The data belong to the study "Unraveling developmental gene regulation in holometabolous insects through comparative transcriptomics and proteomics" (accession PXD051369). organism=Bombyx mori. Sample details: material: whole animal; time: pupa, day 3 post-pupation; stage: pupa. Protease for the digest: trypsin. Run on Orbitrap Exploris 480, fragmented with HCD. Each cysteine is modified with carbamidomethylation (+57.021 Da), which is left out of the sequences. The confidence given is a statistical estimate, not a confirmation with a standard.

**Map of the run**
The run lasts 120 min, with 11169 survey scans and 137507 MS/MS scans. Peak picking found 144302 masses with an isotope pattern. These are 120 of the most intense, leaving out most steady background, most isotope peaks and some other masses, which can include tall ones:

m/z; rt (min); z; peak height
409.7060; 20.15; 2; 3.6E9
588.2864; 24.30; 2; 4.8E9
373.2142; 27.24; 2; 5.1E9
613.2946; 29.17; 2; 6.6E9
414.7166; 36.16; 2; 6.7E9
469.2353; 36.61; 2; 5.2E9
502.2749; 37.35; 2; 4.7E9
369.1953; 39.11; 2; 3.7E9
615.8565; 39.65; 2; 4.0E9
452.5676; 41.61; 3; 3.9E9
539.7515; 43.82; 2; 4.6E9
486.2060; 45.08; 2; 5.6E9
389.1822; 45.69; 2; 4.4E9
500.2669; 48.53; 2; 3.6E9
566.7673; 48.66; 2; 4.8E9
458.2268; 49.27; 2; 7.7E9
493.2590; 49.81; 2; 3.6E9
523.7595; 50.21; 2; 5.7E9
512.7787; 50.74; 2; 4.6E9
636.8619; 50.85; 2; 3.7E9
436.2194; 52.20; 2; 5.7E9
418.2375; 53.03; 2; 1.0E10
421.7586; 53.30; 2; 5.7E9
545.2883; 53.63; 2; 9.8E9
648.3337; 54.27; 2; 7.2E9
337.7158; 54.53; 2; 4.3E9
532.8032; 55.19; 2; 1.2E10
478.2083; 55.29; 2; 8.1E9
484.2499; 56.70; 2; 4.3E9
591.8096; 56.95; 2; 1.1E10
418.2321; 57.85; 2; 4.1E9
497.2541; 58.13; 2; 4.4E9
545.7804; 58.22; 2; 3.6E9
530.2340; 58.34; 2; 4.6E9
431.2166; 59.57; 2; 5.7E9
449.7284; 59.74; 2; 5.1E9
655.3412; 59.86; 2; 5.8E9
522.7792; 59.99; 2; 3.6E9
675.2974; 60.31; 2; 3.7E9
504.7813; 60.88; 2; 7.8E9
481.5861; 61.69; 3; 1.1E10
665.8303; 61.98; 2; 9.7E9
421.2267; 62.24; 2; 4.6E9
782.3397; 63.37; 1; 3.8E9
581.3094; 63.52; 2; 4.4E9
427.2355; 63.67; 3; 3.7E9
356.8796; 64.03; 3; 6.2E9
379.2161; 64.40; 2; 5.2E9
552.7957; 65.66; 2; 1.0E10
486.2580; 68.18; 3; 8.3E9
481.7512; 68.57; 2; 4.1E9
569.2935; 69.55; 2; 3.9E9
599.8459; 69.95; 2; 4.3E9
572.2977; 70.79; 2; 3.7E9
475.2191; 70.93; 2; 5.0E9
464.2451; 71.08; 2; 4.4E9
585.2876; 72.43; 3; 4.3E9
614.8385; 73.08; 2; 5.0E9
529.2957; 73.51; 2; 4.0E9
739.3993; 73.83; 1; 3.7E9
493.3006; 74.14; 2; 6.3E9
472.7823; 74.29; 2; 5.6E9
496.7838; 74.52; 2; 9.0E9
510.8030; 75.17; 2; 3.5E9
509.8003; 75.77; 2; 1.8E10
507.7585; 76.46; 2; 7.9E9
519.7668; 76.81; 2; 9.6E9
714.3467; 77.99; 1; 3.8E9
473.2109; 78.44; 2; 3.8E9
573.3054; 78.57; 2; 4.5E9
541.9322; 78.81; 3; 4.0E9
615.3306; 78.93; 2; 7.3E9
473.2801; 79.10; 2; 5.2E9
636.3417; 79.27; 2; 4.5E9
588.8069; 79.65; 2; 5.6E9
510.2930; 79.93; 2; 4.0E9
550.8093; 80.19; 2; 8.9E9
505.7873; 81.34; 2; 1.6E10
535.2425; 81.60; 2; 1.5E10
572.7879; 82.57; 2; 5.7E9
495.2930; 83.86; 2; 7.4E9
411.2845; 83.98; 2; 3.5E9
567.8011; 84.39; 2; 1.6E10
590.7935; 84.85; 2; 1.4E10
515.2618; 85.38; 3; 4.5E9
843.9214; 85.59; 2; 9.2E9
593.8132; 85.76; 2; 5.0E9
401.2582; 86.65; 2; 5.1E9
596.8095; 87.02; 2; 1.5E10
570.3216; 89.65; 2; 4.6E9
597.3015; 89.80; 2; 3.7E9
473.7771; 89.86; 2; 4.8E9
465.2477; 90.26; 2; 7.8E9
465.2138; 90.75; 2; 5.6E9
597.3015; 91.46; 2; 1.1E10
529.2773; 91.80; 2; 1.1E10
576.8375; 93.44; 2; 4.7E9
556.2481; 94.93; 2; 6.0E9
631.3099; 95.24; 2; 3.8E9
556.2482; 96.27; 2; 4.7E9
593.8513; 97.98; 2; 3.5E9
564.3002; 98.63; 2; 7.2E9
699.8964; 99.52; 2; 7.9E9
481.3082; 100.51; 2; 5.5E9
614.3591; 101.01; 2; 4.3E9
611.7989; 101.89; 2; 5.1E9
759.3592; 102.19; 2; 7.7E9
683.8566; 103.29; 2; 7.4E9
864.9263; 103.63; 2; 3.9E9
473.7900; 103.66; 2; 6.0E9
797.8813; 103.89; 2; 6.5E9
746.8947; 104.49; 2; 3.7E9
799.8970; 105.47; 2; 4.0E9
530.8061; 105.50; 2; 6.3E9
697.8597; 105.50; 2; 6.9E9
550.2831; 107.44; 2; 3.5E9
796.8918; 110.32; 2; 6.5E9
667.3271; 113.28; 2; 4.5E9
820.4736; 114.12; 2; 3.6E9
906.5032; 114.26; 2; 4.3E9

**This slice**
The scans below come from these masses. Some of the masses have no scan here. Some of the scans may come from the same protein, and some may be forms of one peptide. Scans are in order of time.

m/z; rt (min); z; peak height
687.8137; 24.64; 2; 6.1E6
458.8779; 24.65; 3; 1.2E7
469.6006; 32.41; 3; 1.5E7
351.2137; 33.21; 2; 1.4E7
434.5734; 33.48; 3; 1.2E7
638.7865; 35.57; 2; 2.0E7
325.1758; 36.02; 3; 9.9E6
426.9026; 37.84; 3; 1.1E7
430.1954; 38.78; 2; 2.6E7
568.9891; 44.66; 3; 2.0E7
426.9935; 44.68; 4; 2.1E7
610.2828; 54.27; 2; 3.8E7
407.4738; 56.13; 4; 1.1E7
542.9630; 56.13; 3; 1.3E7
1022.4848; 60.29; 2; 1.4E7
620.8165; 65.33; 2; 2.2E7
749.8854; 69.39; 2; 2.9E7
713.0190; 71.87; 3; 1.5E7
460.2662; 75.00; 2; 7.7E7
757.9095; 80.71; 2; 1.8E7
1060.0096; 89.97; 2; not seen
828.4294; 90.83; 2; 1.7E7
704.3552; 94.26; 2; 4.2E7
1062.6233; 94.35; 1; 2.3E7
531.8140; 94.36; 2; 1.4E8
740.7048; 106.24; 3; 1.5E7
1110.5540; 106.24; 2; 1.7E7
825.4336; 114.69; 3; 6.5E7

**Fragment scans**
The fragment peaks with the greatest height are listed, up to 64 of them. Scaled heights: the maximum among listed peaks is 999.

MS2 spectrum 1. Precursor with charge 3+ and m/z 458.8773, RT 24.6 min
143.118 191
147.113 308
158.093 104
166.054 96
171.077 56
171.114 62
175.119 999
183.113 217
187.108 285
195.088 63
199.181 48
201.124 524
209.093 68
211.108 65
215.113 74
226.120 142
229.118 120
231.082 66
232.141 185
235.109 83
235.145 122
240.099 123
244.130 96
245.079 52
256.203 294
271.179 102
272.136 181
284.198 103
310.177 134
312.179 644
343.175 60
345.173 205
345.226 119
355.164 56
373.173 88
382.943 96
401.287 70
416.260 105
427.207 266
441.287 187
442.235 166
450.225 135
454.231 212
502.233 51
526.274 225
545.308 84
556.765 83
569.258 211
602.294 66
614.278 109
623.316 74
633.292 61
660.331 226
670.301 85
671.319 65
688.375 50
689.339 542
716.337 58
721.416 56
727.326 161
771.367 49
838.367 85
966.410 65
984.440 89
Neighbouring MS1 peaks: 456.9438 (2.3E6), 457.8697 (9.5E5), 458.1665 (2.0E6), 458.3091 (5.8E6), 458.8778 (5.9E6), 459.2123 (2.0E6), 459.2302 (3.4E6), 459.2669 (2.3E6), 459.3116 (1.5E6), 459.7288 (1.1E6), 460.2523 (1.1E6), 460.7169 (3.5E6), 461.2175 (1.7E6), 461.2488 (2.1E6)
Likeliest peptide: FDKEQGTDGSYK
Probability: 99%
Ions assigned:
| m/z | ion |
|---|---|
| 147.113 | y1 |
| 454.231 | y4 |
| 569.258 | y5 |
| 727.326 | y7 |
| 310.177 | y2 |
| 614.278 | y11++ |
| 670.301 | y6 |
| 838.367 | y8-NH3 |
| 556.765 | y10++ |
| 235.109 | a2 |
| 966.410 | y9-H2O |
| 355.164 | y7-H2O++ |
| 502.233 | b4-H2O |

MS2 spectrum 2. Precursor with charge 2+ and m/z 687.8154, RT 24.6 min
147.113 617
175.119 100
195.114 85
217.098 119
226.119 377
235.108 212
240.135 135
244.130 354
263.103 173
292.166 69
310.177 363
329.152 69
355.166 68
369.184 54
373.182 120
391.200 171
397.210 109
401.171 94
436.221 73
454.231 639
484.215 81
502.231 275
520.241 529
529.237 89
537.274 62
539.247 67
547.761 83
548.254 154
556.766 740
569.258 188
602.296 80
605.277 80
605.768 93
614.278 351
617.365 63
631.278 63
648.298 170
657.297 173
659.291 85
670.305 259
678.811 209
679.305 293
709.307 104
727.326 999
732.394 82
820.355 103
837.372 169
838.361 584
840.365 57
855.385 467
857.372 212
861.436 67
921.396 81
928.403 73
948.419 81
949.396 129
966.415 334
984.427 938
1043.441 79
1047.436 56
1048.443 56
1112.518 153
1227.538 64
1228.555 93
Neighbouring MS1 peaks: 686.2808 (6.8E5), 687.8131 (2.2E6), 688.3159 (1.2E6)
Same neutral mass as scan 1, in a different charge state and at about the same time. Recurring here: that scan's y1, y2, y4, y5, y6, y7, y10++ and y11++.
Likeliest peptide: FDKEQGTDGSYK
Probability: 99%
Ions assigned:
| m/z | ion |
|---|---|
| 727.326 | y7 |
| 984.427 | y9 |
| 556.766 | y10++ |
| 454.231 | y4 |
| 147.113 | y1 |
| 838.361 | y8-NH3 |
| 520.241 | b4 |
| 855.385 | y8 |
| 310.177 | y2 |
| 244.130 | internal DK |
| 614.278 | y11++ |
| 966.415 | y9-H2O |
| 679.305 | precursor-NH3++ |
| 502.231 | b4-H2O |
| 670.305 | y6 |
| 235.108 | a2 |
| 678.811 | precursor-H2O++ |
| 569.258 | y5 |
| 263.103 | b2 |
| 391.200 | b3 |
| 648.298 | b5 |
| 837.372 | y8-H2O |
| 548.254 | y10-NH3++ |
| 1112.518 | y10 |
| 397.210 | y3 |
| 605.768 | y11-NH3++ |
| 547.761 | y10-H2O++ |
| 921.396 | b8 |
| 605.277 | y11-H2O++ |
| 436.221 | y4-H2O |
| 292.166 | y2-H2O |
| 631.278 | b5-NH3 |
| 1048.443 | b10-H2O iso1 |
| 1047.436 | b10-H2O |

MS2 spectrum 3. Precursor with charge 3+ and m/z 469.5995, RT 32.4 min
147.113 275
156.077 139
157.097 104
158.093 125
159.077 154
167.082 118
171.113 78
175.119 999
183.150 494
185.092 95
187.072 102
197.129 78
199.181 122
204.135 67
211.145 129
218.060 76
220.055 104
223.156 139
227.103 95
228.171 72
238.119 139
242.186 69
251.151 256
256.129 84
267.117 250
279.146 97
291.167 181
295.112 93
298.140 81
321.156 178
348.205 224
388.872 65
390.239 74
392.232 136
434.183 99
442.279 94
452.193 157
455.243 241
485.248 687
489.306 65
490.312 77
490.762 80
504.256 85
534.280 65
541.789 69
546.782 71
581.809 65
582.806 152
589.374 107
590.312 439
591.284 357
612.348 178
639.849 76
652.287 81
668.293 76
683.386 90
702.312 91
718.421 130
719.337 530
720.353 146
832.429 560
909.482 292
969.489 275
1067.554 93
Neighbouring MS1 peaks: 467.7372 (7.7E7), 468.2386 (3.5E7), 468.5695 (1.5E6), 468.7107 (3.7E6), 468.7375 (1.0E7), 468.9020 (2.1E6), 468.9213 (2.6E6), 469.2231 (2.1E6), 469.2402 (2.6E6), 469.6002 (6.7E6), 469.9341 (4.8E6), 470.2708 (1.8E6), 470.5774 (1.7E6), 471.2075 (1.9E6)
Likeliest peptide: KVPIHLQSSQNR
Probability: 99%
Ions assigned:
| m/z | ion |
|---|---|
| 175.119 | y1 |
| 485.248 | y8++ |
| 832.429 | y7 |
| 719.337 | y6 |
| 590.312 | y10++ |
| 591.284 | y5 |
| 969.489 | y8 |
| 251.151 | internal IH |
| 348.205 | internal PIH |
| 223.156 | internal IH-CO |
| 211.145 | b2-NH3 |
| 158.093 | y1-NH3 |
| 702.312 | y6-NH3 |
| 504.256 | y4 |
| 197.129 | internal VP |
| 639.849 | y11++ |
| 228.171 | b2 |
| 541.789 | y9++ |
| 581.809 | y10-NH3++ |
Apparently also in the isolation window: LKPSAPEAPKPDR, charge 3, m/z 469.27; its peaks: b2 242.186, y5 612.348, y6 683.386, y8 909.482, y10 1067.554

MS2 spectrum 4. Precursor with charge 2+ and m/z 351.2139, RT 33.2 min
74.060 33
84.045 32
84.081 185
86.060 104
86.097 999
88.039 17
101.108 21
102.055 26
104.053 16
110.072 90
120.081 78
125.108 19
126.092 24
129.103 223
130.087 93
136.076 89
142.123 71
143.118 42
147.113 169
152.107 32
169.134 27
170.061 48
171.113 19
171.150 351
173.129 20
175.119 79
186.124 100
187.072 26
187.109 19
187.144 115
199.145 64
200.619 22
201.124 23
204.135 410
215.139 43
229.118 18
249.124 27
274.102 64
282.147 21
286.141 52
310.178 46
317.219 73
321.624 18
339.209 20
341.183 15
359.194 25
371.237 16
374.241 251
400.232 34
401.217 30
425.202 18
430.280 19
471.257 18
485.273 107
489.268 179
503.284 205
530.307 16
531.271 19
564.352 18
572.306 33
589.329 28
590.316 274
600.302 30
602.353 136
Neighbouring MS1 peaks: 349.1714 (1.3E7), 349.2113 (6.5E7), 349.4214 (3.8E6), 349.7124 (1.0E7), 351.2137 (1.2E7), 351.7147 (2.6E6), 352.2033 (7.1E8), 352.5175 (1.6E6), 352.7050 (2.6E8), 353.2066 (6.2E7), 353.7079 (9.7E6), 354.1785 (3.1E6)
Likeliest peptide: VVEGLGK
Probability: 99%
Ions assigned:
| m/z | ion |
|---|---|
| 86.097 | immonium L/I |
| 204.135 | y2 |
| 171.150 | a2 |
| 374.241 | y4 |
| 129.103 | y1-H2O |
| 503.284 | y5 |
| 84.081 | immonium K-NH3 |
| 147.113 | y1 |
| 602.353 | y6 |
| 485.273 | y5-H2O |
| 186.124 | y2-H2O |
| 130.087 | y1-NH3 |
| 317.219 | y3 |
| 199.145 | b2 |
| 286.141 | internal VEG |
| 310.178 | b3-H2O |
| 143.118 | internal GL-CO |
| 84.045 | immonium E-H2O |
| 187.072 | internal EG |
| 102.055 | immonium E |
| 201.124 | internal VE-CO |
| 101.108 | immonium K |
| 187.109 | y2-NH3 |
| 171.113 | internal GL |
| 229.118 | internal VE |

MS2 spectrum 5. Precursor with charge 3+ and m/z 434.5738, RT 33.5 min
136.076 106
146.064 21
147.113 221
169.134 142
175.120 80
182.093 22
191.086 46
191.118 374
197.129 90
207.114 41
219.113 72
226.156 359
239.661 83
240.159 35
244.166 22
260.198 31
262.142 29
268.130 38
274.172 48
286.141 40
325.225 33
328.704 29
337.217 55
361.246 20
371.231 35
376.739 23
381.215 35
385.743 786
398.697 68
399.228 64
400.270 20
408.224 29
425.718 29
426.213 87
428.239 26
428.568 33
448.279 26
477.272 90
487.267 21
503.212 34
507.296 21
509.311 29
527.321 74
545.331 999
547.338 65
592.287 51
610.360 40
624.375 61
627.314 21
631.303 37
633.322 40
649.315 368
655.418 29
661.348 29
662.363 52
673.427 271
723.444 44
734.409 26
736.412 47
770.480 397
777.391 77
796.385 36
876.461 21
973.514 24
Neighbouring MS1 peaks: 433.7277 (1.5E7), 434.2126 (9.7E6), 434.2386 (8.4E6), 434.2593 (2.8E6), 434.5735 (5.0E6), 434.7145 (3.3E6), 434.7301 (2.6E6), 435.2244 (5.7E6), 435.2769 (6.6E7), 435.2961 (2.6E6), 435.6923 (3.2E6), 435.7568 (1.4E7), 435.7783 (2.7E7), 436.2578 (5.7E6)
Likeliest peptide: QAKPVDDFRPK with an M+1 precursor
Probability: 90%
Ions assigned:
| m/z | ion |
|---|---|
| 226.156 | y2-H2O |
| 147.113 | y1 |
| 777.391 | y6 |
| 547.338 | y4 |
| 662.363 | y5 |
| 274.172 | y4++ |
| 428.568 | precursor-NH3+++ |
| 408.224 | b4-NH3 |
| 428.239 | precursor-H2O+++ |
| 973.514 | y8 |
| 182.093 | b2-H2O |
| 244.166 | y2 |
| 507.296 | b5-NH3 |
| 876.461 | y7 |
| 400.270 | y3 |

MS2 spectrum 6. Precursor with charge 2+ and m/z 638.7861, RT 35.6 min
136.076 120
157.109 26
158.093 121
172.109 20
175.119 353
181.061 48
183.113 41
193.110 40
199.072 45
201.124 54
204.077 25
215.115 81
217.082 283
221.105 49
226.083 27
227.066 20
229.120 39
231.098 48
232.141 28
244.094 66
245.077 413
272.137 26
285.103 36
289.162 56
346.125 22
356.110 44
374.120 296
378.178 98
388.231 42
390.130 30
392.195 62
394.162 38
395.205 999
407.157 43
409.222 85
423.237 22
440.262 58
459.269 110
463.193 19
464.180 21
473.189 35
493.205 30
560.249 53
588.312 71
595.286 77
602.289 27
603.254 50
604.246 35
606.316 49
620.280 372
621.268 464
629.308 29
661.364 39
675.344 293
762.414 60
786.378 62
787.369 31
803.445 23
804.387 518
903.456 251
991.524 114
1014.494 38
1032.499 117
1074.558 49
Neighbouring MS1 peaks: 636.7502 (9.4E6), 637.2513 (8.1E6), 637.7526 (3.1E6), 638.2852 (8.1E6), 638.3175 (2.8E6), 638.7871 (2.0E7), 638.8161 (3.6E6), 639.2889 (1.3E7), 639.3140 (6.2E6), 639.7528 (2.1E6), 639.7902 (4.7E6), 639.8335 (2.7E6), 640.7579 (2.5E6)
Likeliest peptide: DEEVESEAVNR
Probability: 99%
Ions assigned:
| m/z | ion |
|---|---|
| 804.387 | y7 |
| 245.077 | b2 |
| 175.119 | y1 |
| 374.120 | b3 |
| 675.344 | y6 |
| 217.082 | a2 |
| 903.456 | y8 |
| 158.093 | y1-NH3 |
| 1032.499 | y9 |
| 459.269 | y4 |
| 588.312 | y5 |
| 786.378 | y7-H2O |
| 289.162 | y2 |
| 201.124 | internal EV-CO |
| 356.110 | b3-H2O |
| 388.231 | y3 |
| 229.120 | internal EV |
| 1014.494 | y9-H2O |
| 473.189 | b4 |
| 157.109 | y1-H2O |
| 272.137 | y2-NH3 |
| 346.125 | a3 |
| 227.066 | b2-H2O |

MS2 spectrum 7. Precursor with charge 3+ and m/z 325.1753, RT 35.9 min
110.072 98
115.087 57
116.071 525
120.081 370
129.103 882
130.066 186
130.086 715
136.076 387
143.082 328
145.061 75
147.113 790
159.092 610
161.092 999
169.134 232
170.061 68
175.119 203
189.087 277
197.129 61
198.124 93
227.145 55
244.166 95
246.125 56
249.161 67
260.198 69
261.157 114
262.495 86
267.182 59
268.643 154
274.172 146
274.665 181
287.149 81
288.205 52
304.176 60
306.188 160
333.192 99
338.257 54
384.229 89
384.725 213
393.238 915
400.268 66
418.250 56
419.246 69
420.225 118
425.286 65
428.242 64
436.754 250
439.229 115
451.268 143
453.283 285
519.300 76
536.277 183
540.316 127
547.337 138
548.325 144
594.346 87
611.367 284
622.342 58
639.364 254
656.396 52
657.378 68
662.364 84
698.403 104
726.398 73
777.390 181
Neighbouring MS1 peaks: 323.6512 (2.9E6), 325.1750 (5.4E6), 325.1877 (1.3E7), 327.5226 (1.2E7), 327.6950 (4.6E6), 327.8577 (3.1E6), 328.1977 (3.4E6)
Likeliest peptide: PVDDFRPK
Probability: 99%
Ions assigned:
| m/z | ion |
|---|---|
| 129.103 | y1-H2O |
| 147.113 | y1 |
| 130.086 | y1-NH3 |
| 120.081 | immonium F |
| 169.134 | a2 |
| 777.390 | y6 |
| 274.172 | y4++ |
| 547.337 | y4 |
| 244.166 | y2 |
| 662.364 | y5 |
| 400.268 | y3 |
| 197.129 | b2 |

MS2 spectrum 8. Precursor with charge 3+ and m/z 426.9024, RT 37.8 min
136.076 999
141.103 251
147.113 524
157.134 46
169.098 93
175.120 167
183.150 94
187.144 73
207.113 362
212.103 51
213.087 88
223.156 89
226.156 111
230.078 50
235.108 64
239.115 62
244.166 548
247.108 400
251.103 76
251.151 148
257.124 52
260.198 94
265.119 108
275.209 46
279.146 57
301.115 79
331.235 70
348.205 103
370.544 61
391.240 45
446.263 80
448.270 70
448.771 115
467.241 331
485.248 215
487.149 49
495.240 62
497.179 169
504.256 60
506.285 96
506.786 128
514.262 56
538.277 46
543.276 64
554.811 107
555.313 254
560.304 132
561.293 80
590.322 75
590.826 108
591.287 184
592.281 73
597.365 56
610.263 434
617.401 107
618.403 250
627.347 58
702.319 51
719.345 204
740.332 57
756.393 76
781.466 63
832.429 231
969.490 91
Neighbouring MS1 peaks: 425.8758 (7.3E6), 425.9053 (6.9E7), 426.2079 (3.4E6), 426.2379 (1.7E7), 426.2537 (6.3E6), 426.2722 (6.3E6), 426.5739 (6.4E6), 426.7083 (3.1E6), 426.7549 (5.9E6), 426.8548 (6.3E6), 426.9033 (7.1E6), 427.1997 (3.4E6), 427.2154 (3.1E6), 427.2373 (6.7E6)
Against scan 3, this peptide measures about 128.09 Da lighter. Shared peaks include scan 3's y1, y4, y5, y6, y7, y8, y8++ and y10++.
Likeliest peptide: VPIHLQSSQNR
Probability: 90%
Ions assigned:
| m/z | ion |
|---|---|
| 832.429 | y7 |
| 485.248 | y8++ |
| 719.345 | y6 |
| 591.287 | y5 |
| 175.120 | y1 |
| 590.826 | y10++ iso1 |
| 969.490 | y8 |
| 590.322 | y10++ |
| 504.256 | y4 |
| 702.319 | y6-NH3 |

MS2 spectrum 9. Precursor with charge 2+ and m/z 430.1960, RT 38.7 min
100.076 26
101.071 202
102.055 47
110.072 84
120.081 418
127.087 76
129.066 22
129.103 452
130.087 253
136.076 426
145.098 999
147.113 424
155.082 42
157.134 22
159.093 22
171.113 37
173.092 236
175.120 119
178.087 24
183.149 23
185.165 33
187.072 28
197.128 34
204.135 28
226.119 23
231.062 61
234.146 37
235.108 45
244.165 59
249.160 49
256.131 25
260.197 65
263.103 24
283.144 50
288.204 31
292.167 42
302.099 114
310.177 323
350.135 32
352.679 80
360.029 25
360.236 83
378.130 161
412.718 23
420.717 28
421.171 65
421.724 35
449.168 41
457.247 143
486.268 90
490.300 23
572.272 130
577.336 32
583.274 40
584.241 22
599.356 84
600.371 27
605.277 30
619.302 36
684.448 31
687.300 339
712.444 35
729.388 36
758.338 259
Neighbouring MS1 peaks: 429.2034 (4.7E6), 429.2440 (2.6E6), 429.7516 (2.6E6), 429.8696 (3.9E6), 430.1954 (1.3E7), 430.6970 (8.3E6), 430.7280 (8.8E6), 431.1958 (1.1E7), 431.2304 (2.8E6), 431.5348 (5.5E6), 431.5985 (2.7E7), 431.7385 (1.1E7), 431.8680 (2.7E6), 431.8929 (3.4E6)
Likeliest peptide: TADDFYK
Probability: 99%
Ions assigned:
| m/z | ion |
|---|---|
| 145.098 | a2 |
| 129.103 | y1-H2O |
| 136.076 | immonium Y |
| 147.113 | y1 |
| 120.081 | immonium F |
| 687.300 | y5 |
| 310.177 | y2 |
| 758.338 | y6 |
| 130.087 | y1-NH3 |
| 173.092 | b2 |
| 378.130 | internal DDF |
| 457.247 | y3 |
| 572.272 | y4 |
| 302.099 | internal ADD |
| 231.062 | internal DD |
| 235.108 | internal DF-CO |
| 292.167 | y2-H2O |
| 155.082 | b2-H2O |
| 449.168 | internal ADDF |
| 187.072 | internal AD |
| 263.103 | internal DF |

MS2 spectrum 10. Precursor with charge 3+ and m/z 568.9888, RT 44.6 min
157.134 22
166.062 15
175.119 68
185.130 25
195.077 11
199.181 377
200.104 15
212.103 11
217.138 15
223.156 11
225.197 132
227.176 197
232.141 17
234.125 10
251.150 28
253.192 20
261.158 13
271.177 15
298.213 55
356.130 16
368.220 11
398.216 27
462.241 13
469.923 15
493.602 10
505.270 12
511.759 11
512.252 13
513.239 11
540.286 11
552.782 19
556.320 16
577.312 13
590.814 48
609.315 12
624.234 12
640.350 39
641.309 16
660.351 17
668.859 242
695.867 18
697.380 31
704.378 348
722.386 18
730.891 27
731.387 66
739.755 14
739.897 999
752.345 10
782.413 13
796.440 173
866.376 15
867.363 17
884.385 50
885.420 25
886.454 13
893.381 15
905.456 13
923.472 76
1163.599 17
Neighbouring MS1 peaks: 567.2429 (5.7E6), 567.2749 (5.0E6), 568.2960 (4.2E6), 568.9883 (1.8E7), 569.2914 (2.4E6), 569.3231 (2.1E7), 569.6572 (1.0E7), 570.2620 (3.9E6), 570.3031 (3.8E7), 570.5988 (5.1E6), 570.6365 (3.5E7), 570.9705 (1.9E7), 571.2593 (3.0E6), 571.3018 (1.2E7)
Likeliest peptide: LLAAGVTRPEGHQLSR
Probability: 99%
Ions assigned:
| m/z | ion |
|---|---|
| 739.897 | y14++ |
| 199.181 | a2 |
| 704.378 | y13++ |
| 668.859 | y12++ |
| 227.176 | b2 |
| 796.440 | y15++ |
| 923.472 | y8 |
| 175.119 | y1 |
| 731.387 | y14-NH3++ |
| 298.213 | b3 |
| 590.814 | y10++ |
| 640.350 | y5 |
| 697.380 | y6 |
| 730.891 | y14-H2O++ |
| 185.130 | internal LA |
| 157.134 | internal LA-CO |
| 695.867 | y13-NH3++ |
| 660.351 | y12-NH3++ |
| 1163.599 | y10-NH3 |
| 469.923 | y13+++ |
| 200.104 | internal AAG |
| 462.241 | y8++ |
| 905.456 | y8-H2O |
| 540.286 | y9++ |
| 493.602 | y14+++ |

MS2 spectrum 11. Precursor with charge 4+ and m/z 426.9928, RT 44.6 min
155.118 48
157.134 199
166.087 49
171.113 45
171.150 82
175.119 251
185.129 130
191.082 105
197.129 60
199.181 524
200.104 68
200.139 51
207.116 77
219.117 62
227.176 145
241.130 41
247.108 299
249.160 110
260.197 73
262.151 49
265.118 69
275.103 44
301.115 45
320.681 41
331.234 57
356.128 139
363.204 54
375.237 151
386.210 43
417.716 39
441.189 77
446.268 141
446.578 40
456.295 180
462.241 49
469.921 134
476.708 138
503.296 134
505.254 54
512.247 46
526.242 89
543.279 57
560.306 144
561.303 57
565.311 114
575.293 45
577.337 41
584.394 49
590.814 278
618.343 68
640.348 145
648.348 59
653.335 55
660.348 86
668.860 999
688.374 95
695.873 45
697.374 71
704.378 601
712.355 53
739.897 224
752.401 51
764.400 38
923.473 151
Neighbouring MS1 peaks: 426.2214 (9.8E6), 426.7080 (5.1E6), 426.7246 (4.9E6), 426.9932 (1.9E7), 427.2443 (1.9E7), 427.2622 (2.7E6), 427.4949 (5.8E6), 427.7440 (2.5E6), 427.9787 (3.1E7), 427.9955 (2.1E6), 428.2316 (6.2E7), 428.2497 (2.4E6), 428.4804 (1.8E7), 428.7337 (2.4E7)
The same neutral mass as scan 10, in a different charge state and at about the same time. Shared peaks include that scan's y6, y8, y8++, y10++, y12++, y13++, y13+++ and y14++.
Likeliest peptide: LLAAGVTRPEGHQLSR
Probability: 99%
Ions assigned:
| m/z | ion |
|---|---|
| 668.860 | y12++ |
| 704.378 | y13++ |
| 199.181 | a2 |
| 590.814 | y10++ |
| 175.119 | y1 |
| 739.897 | y14++ |
| 157.134 | internal LA-CO |
| 375.237 | y3 |
| 923.473 | y8 |
| 227.176 | b2 |
| 640.348 | y5 |
| 469.921 | y13+++ |
| 503.296 | y4 |
| 185.129 | internal LA |
| 660.348 | y12-NH3++ |
| 697.374 | y6 |
| 200.104 | internal AAG |
| 262.151 | y2 |
| 462.241 | y8++ |
| 320.681 | y5++ |

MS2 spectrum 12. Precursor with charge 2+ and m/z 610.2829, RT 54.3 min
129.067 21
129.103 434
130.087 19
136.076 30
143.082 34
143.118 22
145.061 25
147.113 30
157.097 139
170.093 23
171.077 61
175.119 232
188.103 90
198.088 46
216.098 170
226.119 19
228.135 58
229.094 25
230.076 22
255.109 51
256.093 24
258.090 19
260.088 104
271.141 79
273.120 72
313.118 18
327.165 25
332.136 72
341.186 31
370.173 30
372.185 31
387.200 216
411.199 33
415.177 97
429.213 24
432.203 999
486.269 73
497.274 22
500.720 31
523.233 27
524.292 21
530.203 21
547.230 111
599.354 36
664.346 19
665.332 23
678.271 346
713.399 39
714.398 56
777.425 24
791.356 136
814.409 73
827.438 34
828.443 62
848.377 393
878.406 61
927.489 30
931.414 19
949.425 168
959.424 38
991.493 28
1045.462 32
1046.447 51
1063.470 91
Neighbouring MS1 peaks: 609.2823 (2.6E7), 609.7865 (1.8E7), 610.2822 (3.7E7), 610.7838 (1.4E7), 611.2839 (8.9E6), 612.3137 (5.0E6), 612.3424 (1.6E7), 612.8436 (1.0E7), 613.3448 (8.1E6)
Likeliest peptide: GVNTGIMDPCR
Probability: 99%
Ions assigned:
| m/z | ion |
|---|---|
| 432.203 | y3 |
| 129.103 | a2 |
| 848.377 | y7 |
| 678.271 | y5 |
| 175.119 | y1 |
| 216.098 | internal NT |
| 949.425 | y8 |
| 157.097 | b2 |
| 791.356 | y6 |
| 547.230 | y4 |
| 415.177 | y3-NH3 |
| 1063.470 | y9 |
| 188.103 | internal NT-CO |
| 271.141 | b3 |
| 273.120 | internal NTG |
| 255.109 | internal NTG-H2O |
| 1046.447 | y9-NH3 |
| 198.088 | internal NT-H2O |
| 411.199 | b5-H2O |
| 372.185 | b4 |
| 523.233 | y9-H2O++ |
| 429.213 | b5 |
| 530.203 | y4-NH3 |
| 931.414 | y8-H2O |
| 258.090 | internal PC |
Apparently also in the isolation window: SGDMNNLVPDR, charge 2, m/z 609.28; its peaks: b2 145.061, b3 260.088, y3 387.200, y4 486.269, y5 599.354, y6 713.399, y7 827.438

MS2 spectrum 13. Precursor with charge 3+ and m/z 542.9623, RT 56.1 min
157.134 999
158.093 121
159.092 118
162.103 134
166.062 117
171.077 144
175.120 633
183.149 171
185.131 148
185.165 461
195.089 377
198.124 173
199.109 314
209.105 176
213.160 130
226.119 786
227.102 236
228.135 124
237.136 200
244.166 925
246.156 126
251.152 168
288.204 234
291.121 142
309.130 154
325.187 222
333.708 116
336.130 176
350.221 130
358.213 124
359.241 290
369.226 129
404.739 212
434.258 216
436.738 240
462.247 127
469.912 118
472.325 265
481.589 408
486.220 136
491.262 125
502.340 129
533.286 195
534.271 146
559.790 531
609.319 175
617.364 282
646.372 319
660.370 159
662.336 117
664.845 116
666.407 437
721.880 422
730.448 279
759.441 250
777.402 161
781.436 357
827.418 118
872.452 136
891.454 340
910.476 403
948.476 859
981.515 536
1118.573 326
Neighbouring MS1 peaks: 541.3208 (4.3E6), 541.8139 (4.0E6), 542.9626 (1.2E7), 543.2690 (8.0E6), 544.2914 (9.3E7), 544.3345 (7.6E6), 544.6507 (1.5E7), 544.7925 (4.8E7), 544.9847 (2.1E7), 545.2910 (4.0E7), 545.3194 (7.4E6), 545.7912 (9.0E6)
Likeliest peptide: ALPQVHAEN(+0.98)GHIIAR
Probability: 99%
Ions assigned:
| m/z | ion |
|---|---|
| 157.134 | a2 |
| 175.120 | y1 |
| 981.515 | y9 |
| 559.790 | y10++ |
| 666.407 | y6 |
| 721.880 | y13++ |
| 481.589 | y13+++ |
| 910.476 | y8 |
| 781.436 | y7 |
| 1118.573 | y10 |
| 646.372 | b6 |
| 359.241 | y3 |
| 472.325 | y4 |
| 325.187 | internal PQV |
| 533.286 | internal PQVHA |
| 609.319 | y11++ |
| 185.131 | b2 |
| 462.247 | internal PQVH |
| 246.156 | y2 |
| 491.262 | y9++ |
| 158.093 | y1-NH3 |
| 664.845 | y12-NH3++ |
| 333.708 | y6++ |

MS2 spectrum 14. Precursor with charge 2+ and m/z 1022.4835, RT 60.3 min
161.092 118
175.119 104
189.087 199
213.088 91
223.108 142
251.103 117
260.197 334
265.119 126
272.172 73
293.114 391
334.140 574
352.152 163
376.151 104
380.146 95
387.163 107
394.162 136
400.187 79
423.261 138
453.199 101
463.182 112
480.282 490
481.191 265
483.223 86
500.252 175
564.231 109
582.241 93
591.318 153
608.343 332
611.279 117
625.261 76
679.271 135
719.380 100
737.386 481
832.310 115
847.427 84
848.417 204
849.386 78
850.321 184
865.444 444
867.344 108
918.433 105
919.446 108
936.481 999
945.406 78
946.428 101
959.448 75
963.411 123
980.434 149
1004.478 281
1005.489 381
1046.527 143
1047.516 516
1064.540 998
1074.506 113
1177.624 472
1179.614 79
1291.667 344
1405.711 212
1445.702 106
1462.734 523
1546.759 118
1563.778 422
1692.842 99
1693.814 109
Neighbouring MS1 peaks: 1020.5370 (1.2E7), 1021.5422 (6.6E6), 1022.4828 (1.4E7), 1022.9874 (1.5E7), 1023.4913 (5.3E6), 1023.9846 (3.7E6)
Likeliest peptide: TSYETGNNIQAQEQGYLK
Probability: 99%
Ions assigned:
| m/z | ion |
|---|---|
| 936.481 | y8 |
| 1064.540 | y9 |
| 334.140 | b3-H2O |
| 1462.734 | y13 |
| 1047.516 | y9-NH3 |
| 480.282 | y4 |
| 737.386 | y6 |
| 1177.624 | y10 |
| 865.444 | y7 |
| 1563.778 | y14 |
| 293.114 | internal YE |
| 1291.667 | y11 |
| 260.197 | y2 |
| 608.343 | y5 |
| 481.191 | b4 |
| 1405.711 | y12 |
| 848.417 | y7-NH3 |
| 189.087 | b2 |
| 850.321 | b8-NH3 |
| 352.152 | b3 |
| 591.318 | y5-NH3 |
| 980.434 | b9 |
| 1046.527 | y9-H2O |
| 223.108 | internal SY-CO |
| 423.261 | y3 |
| 394.162 | internal YET |
| 265.119 | internal YE-CO |
| 963.411 | b9-NH3 |
| 161.092 | a2 |
| 1546.759 | y14-NH3 |
| 251.103 | internal SY |
| 463.182 | b4-H2O |
| 564.231 | b5-H2O |
| 919.446 | y8-NH3 |
| 867.344 | b8 |
| 387.163 | internal TGNN |
| 1445.702 | y13-NH3 |
| 376.151 | internal YET-H2O |
| 453.199 | a4 |
| 719.380 | y6-H2O |
| 380.146 | internal SYE |
| 582.241 | b5 |
| 847.427 | y7-H2O |

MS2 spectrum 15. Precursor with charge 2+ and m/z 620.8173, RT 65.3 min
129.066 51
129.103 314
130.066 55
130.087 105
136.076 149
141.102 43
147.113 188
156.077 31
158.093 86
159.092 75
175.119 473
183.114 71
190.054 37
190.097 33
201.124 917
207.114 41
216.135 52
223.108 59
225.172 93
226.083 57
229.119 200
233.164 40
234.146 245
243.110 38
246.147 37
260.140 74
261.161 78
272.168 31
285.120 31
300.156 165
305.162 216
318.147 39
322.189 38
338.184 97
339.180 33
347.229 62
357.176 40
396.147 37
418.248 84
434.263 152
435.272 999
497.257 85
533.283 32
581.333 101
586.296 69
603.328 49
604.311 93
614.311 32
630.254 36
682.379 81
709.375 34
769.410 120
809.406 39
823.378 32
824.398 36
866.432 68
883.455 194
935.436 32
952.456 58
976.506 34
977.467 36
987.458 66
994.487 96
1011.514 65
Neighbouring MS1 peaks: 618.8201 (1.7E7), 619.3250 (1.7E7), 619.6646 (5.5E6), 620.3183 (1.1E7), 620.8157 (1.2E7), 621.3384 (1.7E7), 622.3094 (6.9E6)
Likeliest peptide: DLQNSTFSISK with an M+1 precursor
Probability: 99%
Ions assigned:
| m/z | ion |
|---|---|
| 201.124 | a2 |
| 129.103 | y1-H2O |
| 234.146 | y2 |
| 229.119 | b2 |
| 883.455 | y8 |
| 147.113 | y1 |
| 434.263 | y4 |
| 769.410 | y7 |
| 130.087 | y1-NH3 |
| 581.333 | y5 |
| 994.487 | y9-NH3 |
| 497.257 | y9-H2O++ |
| 682.379 | y6 |
| 866.432 | y8-NH3 |
| 1011.514 | y9 |
| 347.229 | y3 |
| 216.135 | y2-H2O |
| 357.176 | b3 |

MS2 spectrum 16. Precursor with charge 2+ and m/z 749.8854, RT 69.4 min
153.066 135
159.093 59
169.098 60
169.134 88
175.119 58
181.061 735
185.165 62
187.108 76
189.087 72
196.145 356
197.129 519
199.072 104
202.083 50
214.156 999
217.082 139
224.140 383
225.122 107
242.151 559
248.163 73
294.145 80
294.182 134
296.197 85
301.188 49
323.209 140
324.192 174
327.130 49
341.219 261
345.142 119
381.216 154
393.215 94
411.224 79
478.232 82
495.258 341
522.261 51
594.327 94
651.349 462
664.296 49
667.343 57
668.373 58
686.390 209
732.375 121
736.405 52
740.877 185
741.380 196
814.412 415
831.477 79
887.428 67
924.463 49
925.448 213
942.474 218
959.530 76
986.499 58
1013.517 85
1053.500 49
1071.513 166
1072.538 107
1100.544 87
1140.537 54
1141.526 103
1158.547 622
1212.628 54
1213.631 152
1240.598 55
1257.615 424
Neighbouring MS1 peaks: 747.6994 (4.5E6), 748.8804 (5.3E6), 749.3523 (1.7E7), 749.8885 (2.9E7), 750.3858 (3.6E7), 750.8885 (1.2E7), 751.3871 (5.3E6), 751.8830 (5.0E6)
Likeliest peptide: QLVSEQYGVNSFK
Probability: 90%
Ions assigned:
| m/z | ion |
|---|---|
| 214.156 | a2 |
| 1158.547 | y10 |
| 242.151 | b2 |
| 651.349 | y6 |
| 1257.615 | y11 |
| 814.412 | y7 |
| 224.140 | b2-H2O |
| 495.258 | y4 |
| 341.219 | b3 |
| 942.474 | y8 |
| 925.448 | y8-NH3 |
| 741.380 | precursor-H2O++ iso1 |
| 740.877 | precursor-H2O++ |
| 324.192 | b3-NH3 |
| 1071.513 | y9 |
| 381.216 | y3 |
| 323.209 | b3-H2O |
| 217.082 | internal SE |
| 294.182 | y2 |
| 345.142 | internal SEQ |
| 225.122 | b2-NH3 |
| 199.072 | internal SE-H2O |
| 1141.526 | y10-NH3 |
| 594.327 | y5 |
| 1100.544 | b10-H2O |
| 478.232 | y4-NH3 |
| 411.224 | b4-NH3 |
| 187.108 | internal VS |
| 189.087 | internal SE-CO |
| 887.428 | b8-H2O |
| 169.098 | internal VS-H2O |
| 986.499 | b9-H2O |
| 667.343 | b6-H2O |
| 1240.598 | y11-NH3 |
| 1140.537 | y10-H2O |
| 202.083 | internal NS |
| 327.130 | internal SEQ-H2O |
| 1053.500 | y9-H2O |
| 924.463 | y8-H2O |

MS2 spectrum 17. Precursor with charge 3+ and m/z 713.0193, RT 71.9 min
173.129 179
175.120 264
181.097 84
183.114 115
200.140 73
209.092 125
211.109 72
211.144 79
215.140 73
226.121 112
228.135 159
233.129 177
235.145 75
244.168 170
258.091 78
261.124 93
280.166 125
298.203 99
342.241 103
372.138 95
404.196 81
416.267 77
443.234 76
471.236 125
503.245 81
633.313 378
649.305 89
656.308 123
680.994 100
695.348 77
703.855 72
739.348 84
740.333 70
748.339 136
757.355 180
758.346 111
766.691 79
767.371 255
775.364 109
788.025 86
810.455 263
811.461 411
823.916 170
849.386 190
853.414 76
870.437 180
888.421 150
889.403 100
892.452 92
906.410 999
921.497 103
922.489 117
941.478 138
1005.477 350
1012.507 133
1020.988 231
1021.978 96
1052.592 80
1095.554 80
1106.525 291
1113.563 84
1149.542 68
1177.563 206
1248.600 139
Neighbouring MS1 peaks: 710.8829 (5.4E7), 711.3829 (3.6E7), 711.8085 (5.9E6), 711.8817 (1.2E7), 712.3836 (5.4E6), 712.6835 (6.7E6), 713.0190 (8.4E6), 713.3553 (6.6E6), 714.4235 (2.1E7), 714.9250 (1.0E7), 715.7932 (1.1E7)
Likeliest peptide: QPVYGETLAATVGTDGTHYR with an M+1 precursor
Probability: 99%
Ions assigned:
| m/z | ion |
|---|---|
| 906.410 | y8 |
| 633.313 | y5 |
| 1005.477 | y9 |
| 1106.525 | y10 |
| 175.120 | y1 |
| 1177.563 | y11 |
| 849.386 | y7 |
| 870.437 | b8-H2O |
| 757.355 | b7-H2O |
| 1248.600 | y12 |
| 941.478 | b9-H2O |
| 748.339 | y6 |
| 1012.507 | b10-H2O |
| 209.092 | b2-NH3 |
| 656.308 | b6-H2O |
| 226.121 | b2 |
| 775.364 | b7 |
| 1113.563 | b11-H2O |
| 503.245 | y9++ |
| 215.140 | internal TL |

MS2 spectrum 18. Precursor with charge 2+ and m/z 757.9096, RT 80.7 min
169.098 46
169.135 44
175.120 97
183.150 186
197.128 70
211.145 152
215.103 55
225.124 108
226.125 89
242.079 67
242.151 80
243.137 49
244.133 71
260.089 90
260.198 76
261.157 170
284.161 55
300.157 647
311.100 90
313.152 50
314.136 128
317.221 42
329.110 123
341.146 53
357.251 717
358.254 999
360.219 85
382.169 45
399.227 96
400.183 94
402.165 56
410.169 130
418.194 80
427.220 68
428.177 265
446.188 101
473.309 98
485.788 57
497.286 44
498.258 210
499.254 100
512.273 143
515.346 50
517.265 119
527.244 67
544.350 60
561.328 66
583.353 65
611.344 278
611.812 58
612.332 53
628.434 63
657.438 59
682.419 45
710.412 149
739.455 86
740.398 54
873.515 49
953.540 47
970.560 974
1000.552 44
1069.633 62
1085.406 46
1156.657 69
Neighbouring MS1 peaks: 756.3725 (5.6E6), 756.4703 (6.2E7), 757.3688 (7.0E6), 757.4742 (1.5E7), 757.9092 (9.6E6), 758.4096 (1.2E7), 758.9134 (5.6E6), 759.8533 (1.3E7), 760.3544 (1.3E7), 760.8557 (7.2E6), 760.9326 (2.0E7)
Likeliest peptide: VN(+0.98)GSSVPTDLALVNK
Probability: 98%
Ions assigned:
| m/z | ion |
|---|---|
| 970.560 | y9 |
| 300.157 | internal DLA |
| 611.344 | internal PTDLAL |
| 428.177 | b5-H2O |
| 498.258 | internal PTDLA |
| 261.157 | y2 |
| 314.136 | internal PTD |
| 446.188 | b5 |
| 473.309 | y4 |
| 260.089 | internal N(+0.98)GS |
| 360.219 | y3 |
| 418.194 | a5 |
| 244.133 | a3 |
| 1156.657 | y11 |
| 427.220 | internal PTDL |
| 242.079 | internal N(+0.98)GS-H2O |
| 527.244 | b6-H2O |
| 1069.633 | y10 |
| 544.350 | y5 |
| 657.438 | y6 |
| 485.788 | y9++ |
| 215.103 | b2 |
| 284.161 | internal SVP |
| 341.146 | b4-H2O |
| 873.515 | y8 |
| 953.540 | y9-NH3 |

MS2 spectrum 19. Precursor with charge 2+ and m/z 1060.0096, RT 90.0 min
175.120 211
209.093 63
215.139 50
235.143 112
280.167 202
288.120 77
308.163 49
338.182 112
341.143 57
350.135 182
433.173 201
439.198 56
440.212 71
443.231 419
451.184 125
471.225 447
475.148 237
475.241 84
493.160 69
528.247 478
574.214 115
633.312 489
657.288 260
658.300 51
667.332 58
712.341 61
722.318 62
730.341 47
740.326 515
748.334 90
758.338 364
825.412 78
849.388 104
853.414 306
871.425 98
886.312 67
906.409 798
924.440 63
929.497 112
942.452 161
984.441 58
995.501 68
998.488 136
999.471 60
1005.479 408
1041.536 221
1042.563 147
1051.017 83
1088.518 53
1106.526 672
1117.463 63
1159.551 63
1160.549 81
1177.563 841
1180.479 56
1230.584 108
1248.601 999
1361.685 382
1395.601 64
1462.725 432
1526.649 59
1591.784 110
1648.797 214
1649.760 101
Likeliest peptide: (-17.03)-QPVYGETLAATVGTDGTHYR
Probability: 99%
Ions assigned:
| m/z | ion |
|---|---|
| 1248.601 | y12 |
| 1177.563 | y11 |
| 906.409 | y8 |
| 1106.526 | y10 |
| 740.326 | b7-H2O |
| 633.312 | y5 |
| 528.247 | b5 |
| 471.225 | b4 |
| 1462.725 | y14 |
| 443.231 | a4 |
| 1005.479 | y9 |
| 1361.685 | y13 |
| 758.338 | b7 |
| 853.414 | b8-H2O |
| 657.288 | b6 |
| 1648.797 | y16 |
| 175.120 | y1 |
| 280.167 | a3 |
| 350.135 | internal YGE |
| 942.452 | b9 |
| 451.184 | internal YGET |
| 338.182 | y2 |
| 1591.784 | y15 |
| 1230.584 | y12-H2O |
| 849.388 | y7 |
| 871.425 | b8 |
| 748.334 | y6 |
| 475.241 | y3 |
| 1160.549 | y11-H2O iso1 |
| 288.120 | internal GET |
| 209.093 | b2 |
| 924.440 | b9-H2O |
| 1159.551 | y11-H2O |
| 1088.518 | y10-H2O |
| 215.139 | internal TL |
| 308.163 | b3 |
| 730.341 | a7 |

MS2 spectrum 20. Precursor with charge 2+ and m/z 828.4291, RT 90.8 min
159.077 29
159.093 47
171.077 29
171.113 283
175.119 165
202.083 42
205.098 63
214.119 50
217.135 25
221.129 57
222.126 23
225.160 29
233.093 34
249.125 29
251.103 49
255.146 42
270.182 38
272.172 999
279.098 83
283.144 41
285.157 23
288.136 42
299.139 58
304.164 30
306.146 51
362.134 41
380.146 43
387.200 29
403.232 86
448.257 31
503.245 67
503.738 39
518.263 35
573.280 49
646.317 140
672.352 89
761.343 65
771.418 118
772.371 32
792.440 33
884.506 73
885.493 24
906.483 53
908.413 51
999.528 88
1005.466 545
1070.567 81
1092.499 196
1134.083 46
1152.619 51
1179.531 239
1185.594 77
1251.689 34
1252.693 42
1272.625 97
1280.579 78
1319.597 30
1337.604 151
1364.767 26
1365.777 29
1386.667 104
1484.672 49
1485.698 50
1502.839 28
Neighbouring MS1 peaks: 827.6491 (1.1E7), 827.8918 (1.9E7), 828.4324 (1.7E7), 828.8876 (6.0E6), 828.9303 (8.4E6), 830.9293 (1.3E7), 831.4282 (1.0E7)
Likeliest peptide: VAVNSDADIVVWDPR
Probability: 90%
Ions assigned:
| m/z | ion |
|---|---|
| 272.172 | y2 |
| 171.113 | b2 |
| 175.119 | y1 |
| 771.418 | y6 |
| 1386.667 | y12 |
| 1272.625 | y11 |
| 672.352 | y5 |
| 999.528 | y8 |
| 1070.567 | y9 |
| 1185.594 | y10 |
| 884.506 | y7 |
| 214.119 | internal VN |
| 573.280 | y4 |
| 159.093 | immonium W |
| 202.083 | internal NS |
| 255.146 | y2-NH3 |
| 270.182 | b3 |
| 387.200 | y3 |
| 285.157 | internal AVN |
Apparently also in the isolation window: GIFGTSSPFDQDVER, charge 2, m/z 827.89; its peaks: y2 304.164, y3 403.232, y5 646.317, y6 761.343, y7 908.413, y8 1005.466, y9 1092.499, y10 1179.531, y11 1280.579, y12 1337.604, y13 1484.672

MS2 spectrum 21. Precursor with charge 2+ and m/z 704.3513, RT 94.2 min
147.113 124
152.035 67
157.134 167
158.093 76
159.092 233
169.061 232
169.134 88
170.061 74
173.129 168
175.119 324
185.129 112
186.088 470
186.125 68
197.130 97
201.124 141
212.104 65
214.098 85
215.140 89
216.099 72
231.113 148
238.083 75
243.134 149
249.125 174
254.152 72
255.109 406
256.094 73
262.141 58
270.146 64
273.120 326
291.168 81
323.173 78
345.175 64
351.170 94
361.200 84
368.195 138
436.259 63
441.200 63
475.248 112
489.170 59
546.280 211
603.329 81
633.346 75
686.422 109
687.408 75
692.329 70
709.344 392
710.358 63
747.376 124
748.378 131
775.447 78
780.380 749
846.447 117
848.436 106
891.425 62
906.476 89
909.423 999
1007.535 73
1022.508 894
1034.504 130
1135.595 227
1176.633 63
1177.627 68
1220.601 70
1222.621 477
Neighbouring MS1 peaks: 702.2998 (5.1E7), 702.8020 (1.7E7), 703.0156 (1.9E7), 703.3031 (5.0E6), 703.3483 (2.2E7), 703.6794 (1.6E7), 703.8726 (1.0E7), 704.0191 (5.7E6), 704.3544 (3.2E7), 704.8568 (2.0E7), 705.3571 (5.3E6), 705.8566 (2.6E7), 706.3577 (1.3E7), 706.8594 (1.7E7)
Likeliest peptide: GQSLLEAYANWR
Probability: 90%
Ions assigned:
| m/z | ion |
|---|---|
| 909.423 | y7 |
| 1022.508 | y8 |
| 780.380 | y6 |
| 1222.621 | y10 |
| 186.088 | b2 |
| 255.109 | b3-H2O |
| 709.344 | y5 |
| 273.120 | b3 |
| 175.119 | y1 |
| 159.092 | immonium W |
| 169.061 | b2-NH3 |
| 1135.595 | y9 |
| 546.280 | y4 |
| 173.129 | internal SL-CO |
| 243.134 | internal LE |
| 201.124 | internal SL |
| 368.195 | b4-H2O |
| 475.248 | y3 |
| 215.140 | internal LE-CO |
| 361.200 | y2 |
| 158.093 | a2 |
| 256.094 | b3-NH3 |
| 216.099 | internal QS |

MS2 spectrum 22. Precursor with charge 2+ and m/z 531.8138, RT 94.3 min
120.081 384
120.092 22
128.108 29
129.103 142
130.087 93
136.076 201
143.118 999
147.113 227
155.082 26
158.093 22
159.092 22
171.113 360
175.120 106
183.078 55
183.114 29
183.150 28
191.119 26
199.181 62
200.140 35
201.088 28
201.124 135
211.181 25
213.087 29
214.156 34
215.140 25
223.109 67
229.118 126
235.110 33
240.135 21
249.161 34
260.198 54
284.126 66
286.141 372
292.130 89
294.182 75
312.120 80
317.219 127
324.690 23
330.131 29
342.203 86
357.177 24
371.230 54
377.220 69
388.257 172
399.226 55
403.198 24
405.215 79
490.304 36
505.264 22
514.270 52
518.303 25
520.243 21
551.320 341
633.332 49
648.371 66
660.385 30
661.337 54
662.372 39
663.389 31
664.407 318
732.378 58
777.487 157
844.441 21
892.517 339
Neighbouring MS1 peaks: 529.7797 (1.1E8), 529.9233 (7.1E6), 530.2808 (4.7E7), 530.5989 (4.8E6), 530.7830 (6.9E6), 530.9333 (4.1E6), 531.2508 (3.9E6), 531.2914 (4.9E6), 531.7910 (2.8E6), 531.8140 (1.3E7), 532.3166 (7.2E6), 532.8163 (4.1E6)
Likeliest peptide: GLDLIYAGIK
Probability: 99%
Ions assigned:
| m/z | ion |
|---|---|
| 143.118 | a2 |
| 286.141 | b3 |
| 171.113 | b2 |
| 551.320 | y5 |
| 892.517 | y8 |
| 664.407 | y6 |
| 147.113 | y1 |
| 136.076 | immonium Y |
| 388.257 | y4 |
| 777.487 | y7 |
| 129.103 | y1-H2O |
| 201.124 | internal LD-CO |
| 317.219 | y3 |
| 229.118 | internal LD |
| 130.087 | y1-NH3 |
| 292.130 | internal YAG |
| 342.203 | internal LDL |
| 405.215 | internal IYAG |
| 399.226 | b4 |
| 260.198 | y2 |
| 371.230 | y4-NH3 |
| 235.110 | internal YA |
| 505.264 | internal DLIY |

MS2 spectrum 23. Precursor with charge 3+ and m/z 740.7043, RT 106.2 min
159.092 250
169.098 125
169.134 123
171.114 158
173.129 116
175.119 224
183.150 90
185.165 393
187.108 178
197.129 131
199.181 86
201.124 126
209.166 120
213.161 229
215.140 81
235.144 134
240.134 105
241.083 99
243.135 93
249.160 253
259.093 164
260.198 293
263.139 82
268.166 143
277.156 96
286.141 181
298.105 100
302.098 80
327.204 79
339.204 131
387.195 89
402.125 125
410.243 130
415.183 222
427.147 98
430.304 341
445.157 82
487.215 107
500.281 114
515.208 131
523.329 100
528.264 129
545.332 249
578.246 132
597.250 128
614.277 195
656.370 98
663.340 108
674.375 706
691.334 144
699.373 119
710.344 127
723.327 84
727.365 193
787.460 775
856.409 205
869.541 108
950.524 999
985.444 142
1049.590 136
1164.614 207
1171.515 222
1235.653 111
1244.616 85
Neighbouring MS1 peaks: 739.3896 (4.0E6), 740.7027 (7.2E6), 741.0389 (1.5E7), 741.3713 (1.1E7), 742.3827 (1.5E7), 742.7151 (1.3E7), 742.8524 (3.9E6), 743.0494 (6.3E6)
Likeliest peptide: IVNDDGIEEADVYIEDGIIK
Probability: 99%
Ions assigned:
| m/z | ion |
|---|---|
| 950.524 | y8 |
| 787.460 | y7 |
| 674.375 | y6 |
| 185.165 | a2 |
| 430.304 | y4 |
| 260.198 | y2 |
| 249.160 | internal YI-CO |
| 545.332 | y5 |
| 213.161 | b2 |
| 415.183 | internal DGIE |
| 1171.515 | b11 |
| 1164.614 | y10 |
| 856.409 | b8 |
| 614.277 | b6 |
| 727.365 | b7 |
| 286.141 | internal DGI |
| 259.093 | internal EE |
| 171.114 | internal GI |
| 985.444 | b9 |
| 1049.590 | y9 |
| 235.144 | internal VY-CO |
| 597.250 | b6-NH3 |
| 710.344 | b7-NH3 |
| 402.125 | internal NDDG |
| 699.373 | a7 |
| 1235.653 | y11 |
| 241.083 | internal EE-H2O |
| 656.370 | y6-H2O |
| 277.156 | internal YI |
| 243.135 | internal IE |
| 445.157 | internal EEAD |
| 263.139 | internal VY |
| 215.140 | internal IE-CO |
| 302.098 | internal EDG |
| 327.204 | b3 |

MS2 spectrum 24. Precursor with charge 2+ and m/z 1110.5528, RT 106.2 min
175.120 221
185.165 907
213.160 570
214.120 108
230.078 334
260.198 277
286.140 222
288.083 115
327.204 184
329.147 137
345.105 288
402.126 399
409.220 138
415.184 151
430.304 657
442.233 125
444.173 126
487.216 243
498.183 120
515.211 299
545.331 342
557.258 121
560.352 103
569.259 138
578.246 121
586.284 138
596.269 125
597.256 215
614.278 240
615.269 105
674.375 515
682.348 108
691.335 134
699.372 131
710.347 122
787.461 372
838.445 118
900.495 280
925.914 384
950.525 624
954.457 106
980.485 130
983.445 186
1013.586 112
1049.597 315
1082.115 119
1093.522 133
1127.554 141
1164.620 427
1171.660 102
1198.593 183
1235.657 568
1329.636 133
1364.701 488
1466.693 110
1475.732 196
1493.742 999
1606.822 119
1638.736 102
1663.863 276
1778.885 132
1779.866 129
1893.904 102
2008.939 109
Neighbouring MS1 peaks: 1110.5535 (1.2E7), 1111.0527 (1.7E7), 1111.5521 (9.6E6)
The same neutral mass as scan 23, in a different charge state and at about the same time. Shared peaks include that scan's y4, y5, y6, y7, y8, y9, y10 and y11.
Likeliest peptide: IVNDDGIEEADVYIEDGIIK
Probability: 99%
Ions assigned:
| m/z | ion |
|---|---|
| 1493.742 | y13 |
| 185.165 | a2 |
| 430.304 | y4 |
| 950.525 | y8 |
| 213.160 | b2 |
| 1235.657 | y11 |
| 674.375 | y6 |
| 1364.701 | y12 |
| 1164.620 | y10 |
| 402.126 | internal NDDG |
| 787.461 | y7 |
| 545.331 | y5 |
| 230.078 | internal ND |
| 1049.597 | y9 |
| 345.105 | internal NDD |
| 260.198 | y2 |
| 1663.863 | y15 |
| 614.278 | b6 |
| 286.140 | internal DGI |
| 597.256 | b6-NH3 |
| 1475.732 | y13-H2O |
| 327.204 | b3 |
| 415.184 | internal DGIE |
| 586.284 | a6 |
| 329.147 | internal VND |
| 1778.885 | y16 |
| 444.173 | internal VNDD |
| 442.233 | b4 |
| 596.269 | b6-H2O |
| 557.258 | b5 |
| 1606.822 | y14 |
| 288.083 | internal DDG |
| 214.120 | internal VN |
| 1893.904 | y17 |

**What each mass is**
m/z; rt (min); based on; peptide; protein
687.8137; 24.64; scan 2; FDKEQGTDGSYK; BmorCPR34
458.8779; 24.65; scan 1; FDKEQGTDGSYK; BmorCPR34
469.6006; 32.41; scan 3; KVPIHLQSSQNR; dihydropyrimidinase (A0A8R2AL95)
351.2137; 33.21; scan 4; VVEGLGK; dihydropyrimidinase (A0A8R2AL95)
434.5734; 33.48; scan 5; QAKPVDDFRPK with an M+1 precursor; BmorCPR34
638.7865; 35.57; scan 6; DEEVESEAVNR; dihydropyrimidinase (A0A8R2AL95)
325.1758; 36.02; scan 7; PVDDFRPK; BmorCPR34
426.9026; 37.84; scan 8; VPIHLQSSQNR; dihydropyrimidinase (A0A8R2AL95)
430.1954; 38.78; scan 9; TADDFYK; dihydropyrimidinase (A0A8R2AL95)
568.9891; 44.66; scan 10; LLAAGVTRPEGHQLSR; dihydropyrimidinase (A0A8R2AL95)
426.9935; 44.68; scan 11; LLAAGVTRPEGHQLSR; dihydropyrimidinase (A0A8R2AL95)
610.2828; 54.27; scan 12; GVNTGIMDPCR; dihydropyrimidinase (A0A8R2AL95)
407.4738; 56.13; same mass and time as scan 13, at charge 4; ALPQVHAEN(+0.98)GHIIAR; dihydropyrimidinase (A0A8R2AL95)
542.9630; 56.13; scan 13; ALPQVHAEN(+0.98)GHIIAR; dihydropyrimidinase (A0A8R2AL95)
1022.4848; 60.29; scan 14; TSYETGNNIQAQEQGYLK; BmorCPR34
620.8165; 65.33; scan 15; DLQNSTFSISK with an M+1 precursor; dihydropyrimidinase (A0A8R2AL95)
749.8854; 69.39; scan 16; QLVSEQYGVNSFK; dihydropyrimidinase (A0A8R2AL95)
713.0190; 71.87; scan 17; QPVYGETLAATVGTDGTHYR with an M+1 precursor; dihydropyrimidinase (A0A8R2AL95)
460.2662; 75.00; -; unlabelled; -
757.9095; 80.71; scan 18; VN(+0.98)GSSVPTDLALVNK; dihydropyrimidinase (A0A8R2AL95)
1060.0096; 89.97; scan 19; (-17.03)-QPVYGETLAATVGTDGTHYR; dihydropyrimidinase (A0A8R2AL95)
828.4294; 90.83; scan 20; VAVNSDADIVVWDPR; dihydropyrimidinase (A0A8R2AL95)
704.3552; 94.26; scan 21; GQSLLEAYANWR; dihydropyrimidinase (A0A8R2AL95)
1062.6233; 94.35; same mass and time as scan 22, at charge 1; GLDLIYAGIK; BmorCPR34
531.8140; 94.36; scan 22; GLDLIYAGIK; BmorCPR34
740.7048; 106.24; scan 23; IVNDDGIEEADVYIEDGIIK; dihydropyrimidinase (A0A8R2AL95)
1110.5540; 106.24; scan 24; IVNDDGIEEADVYIEDGIIK; dihydropyrimidinase (A0A8R2AL95)
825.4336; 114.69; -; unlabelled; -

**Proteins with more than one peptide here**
- Scans 1, 2, 5, 7, 14 and 22: 5 peptides of Putative cuticle protein (BmorCPR34, C0H6M6). These scans cover residues 52-62, 76-105 and 163-172 of its 207 residues.
- Scans 3, 4, 6, 8, 9, 10, 11, 12, 13, 15, 16, 17, 18, 19, 20, 21, 23 and 24: 15 peptides of dihydropyrimidinase (A0A8R2AL95). These scans cover residues 8-19, 27-46, 88-94, 116-127, 157-169, 197-211, 216-242, 277-296, 374-384, 406-420, 466-472, 508-522 and 549-559 of its 584 residues.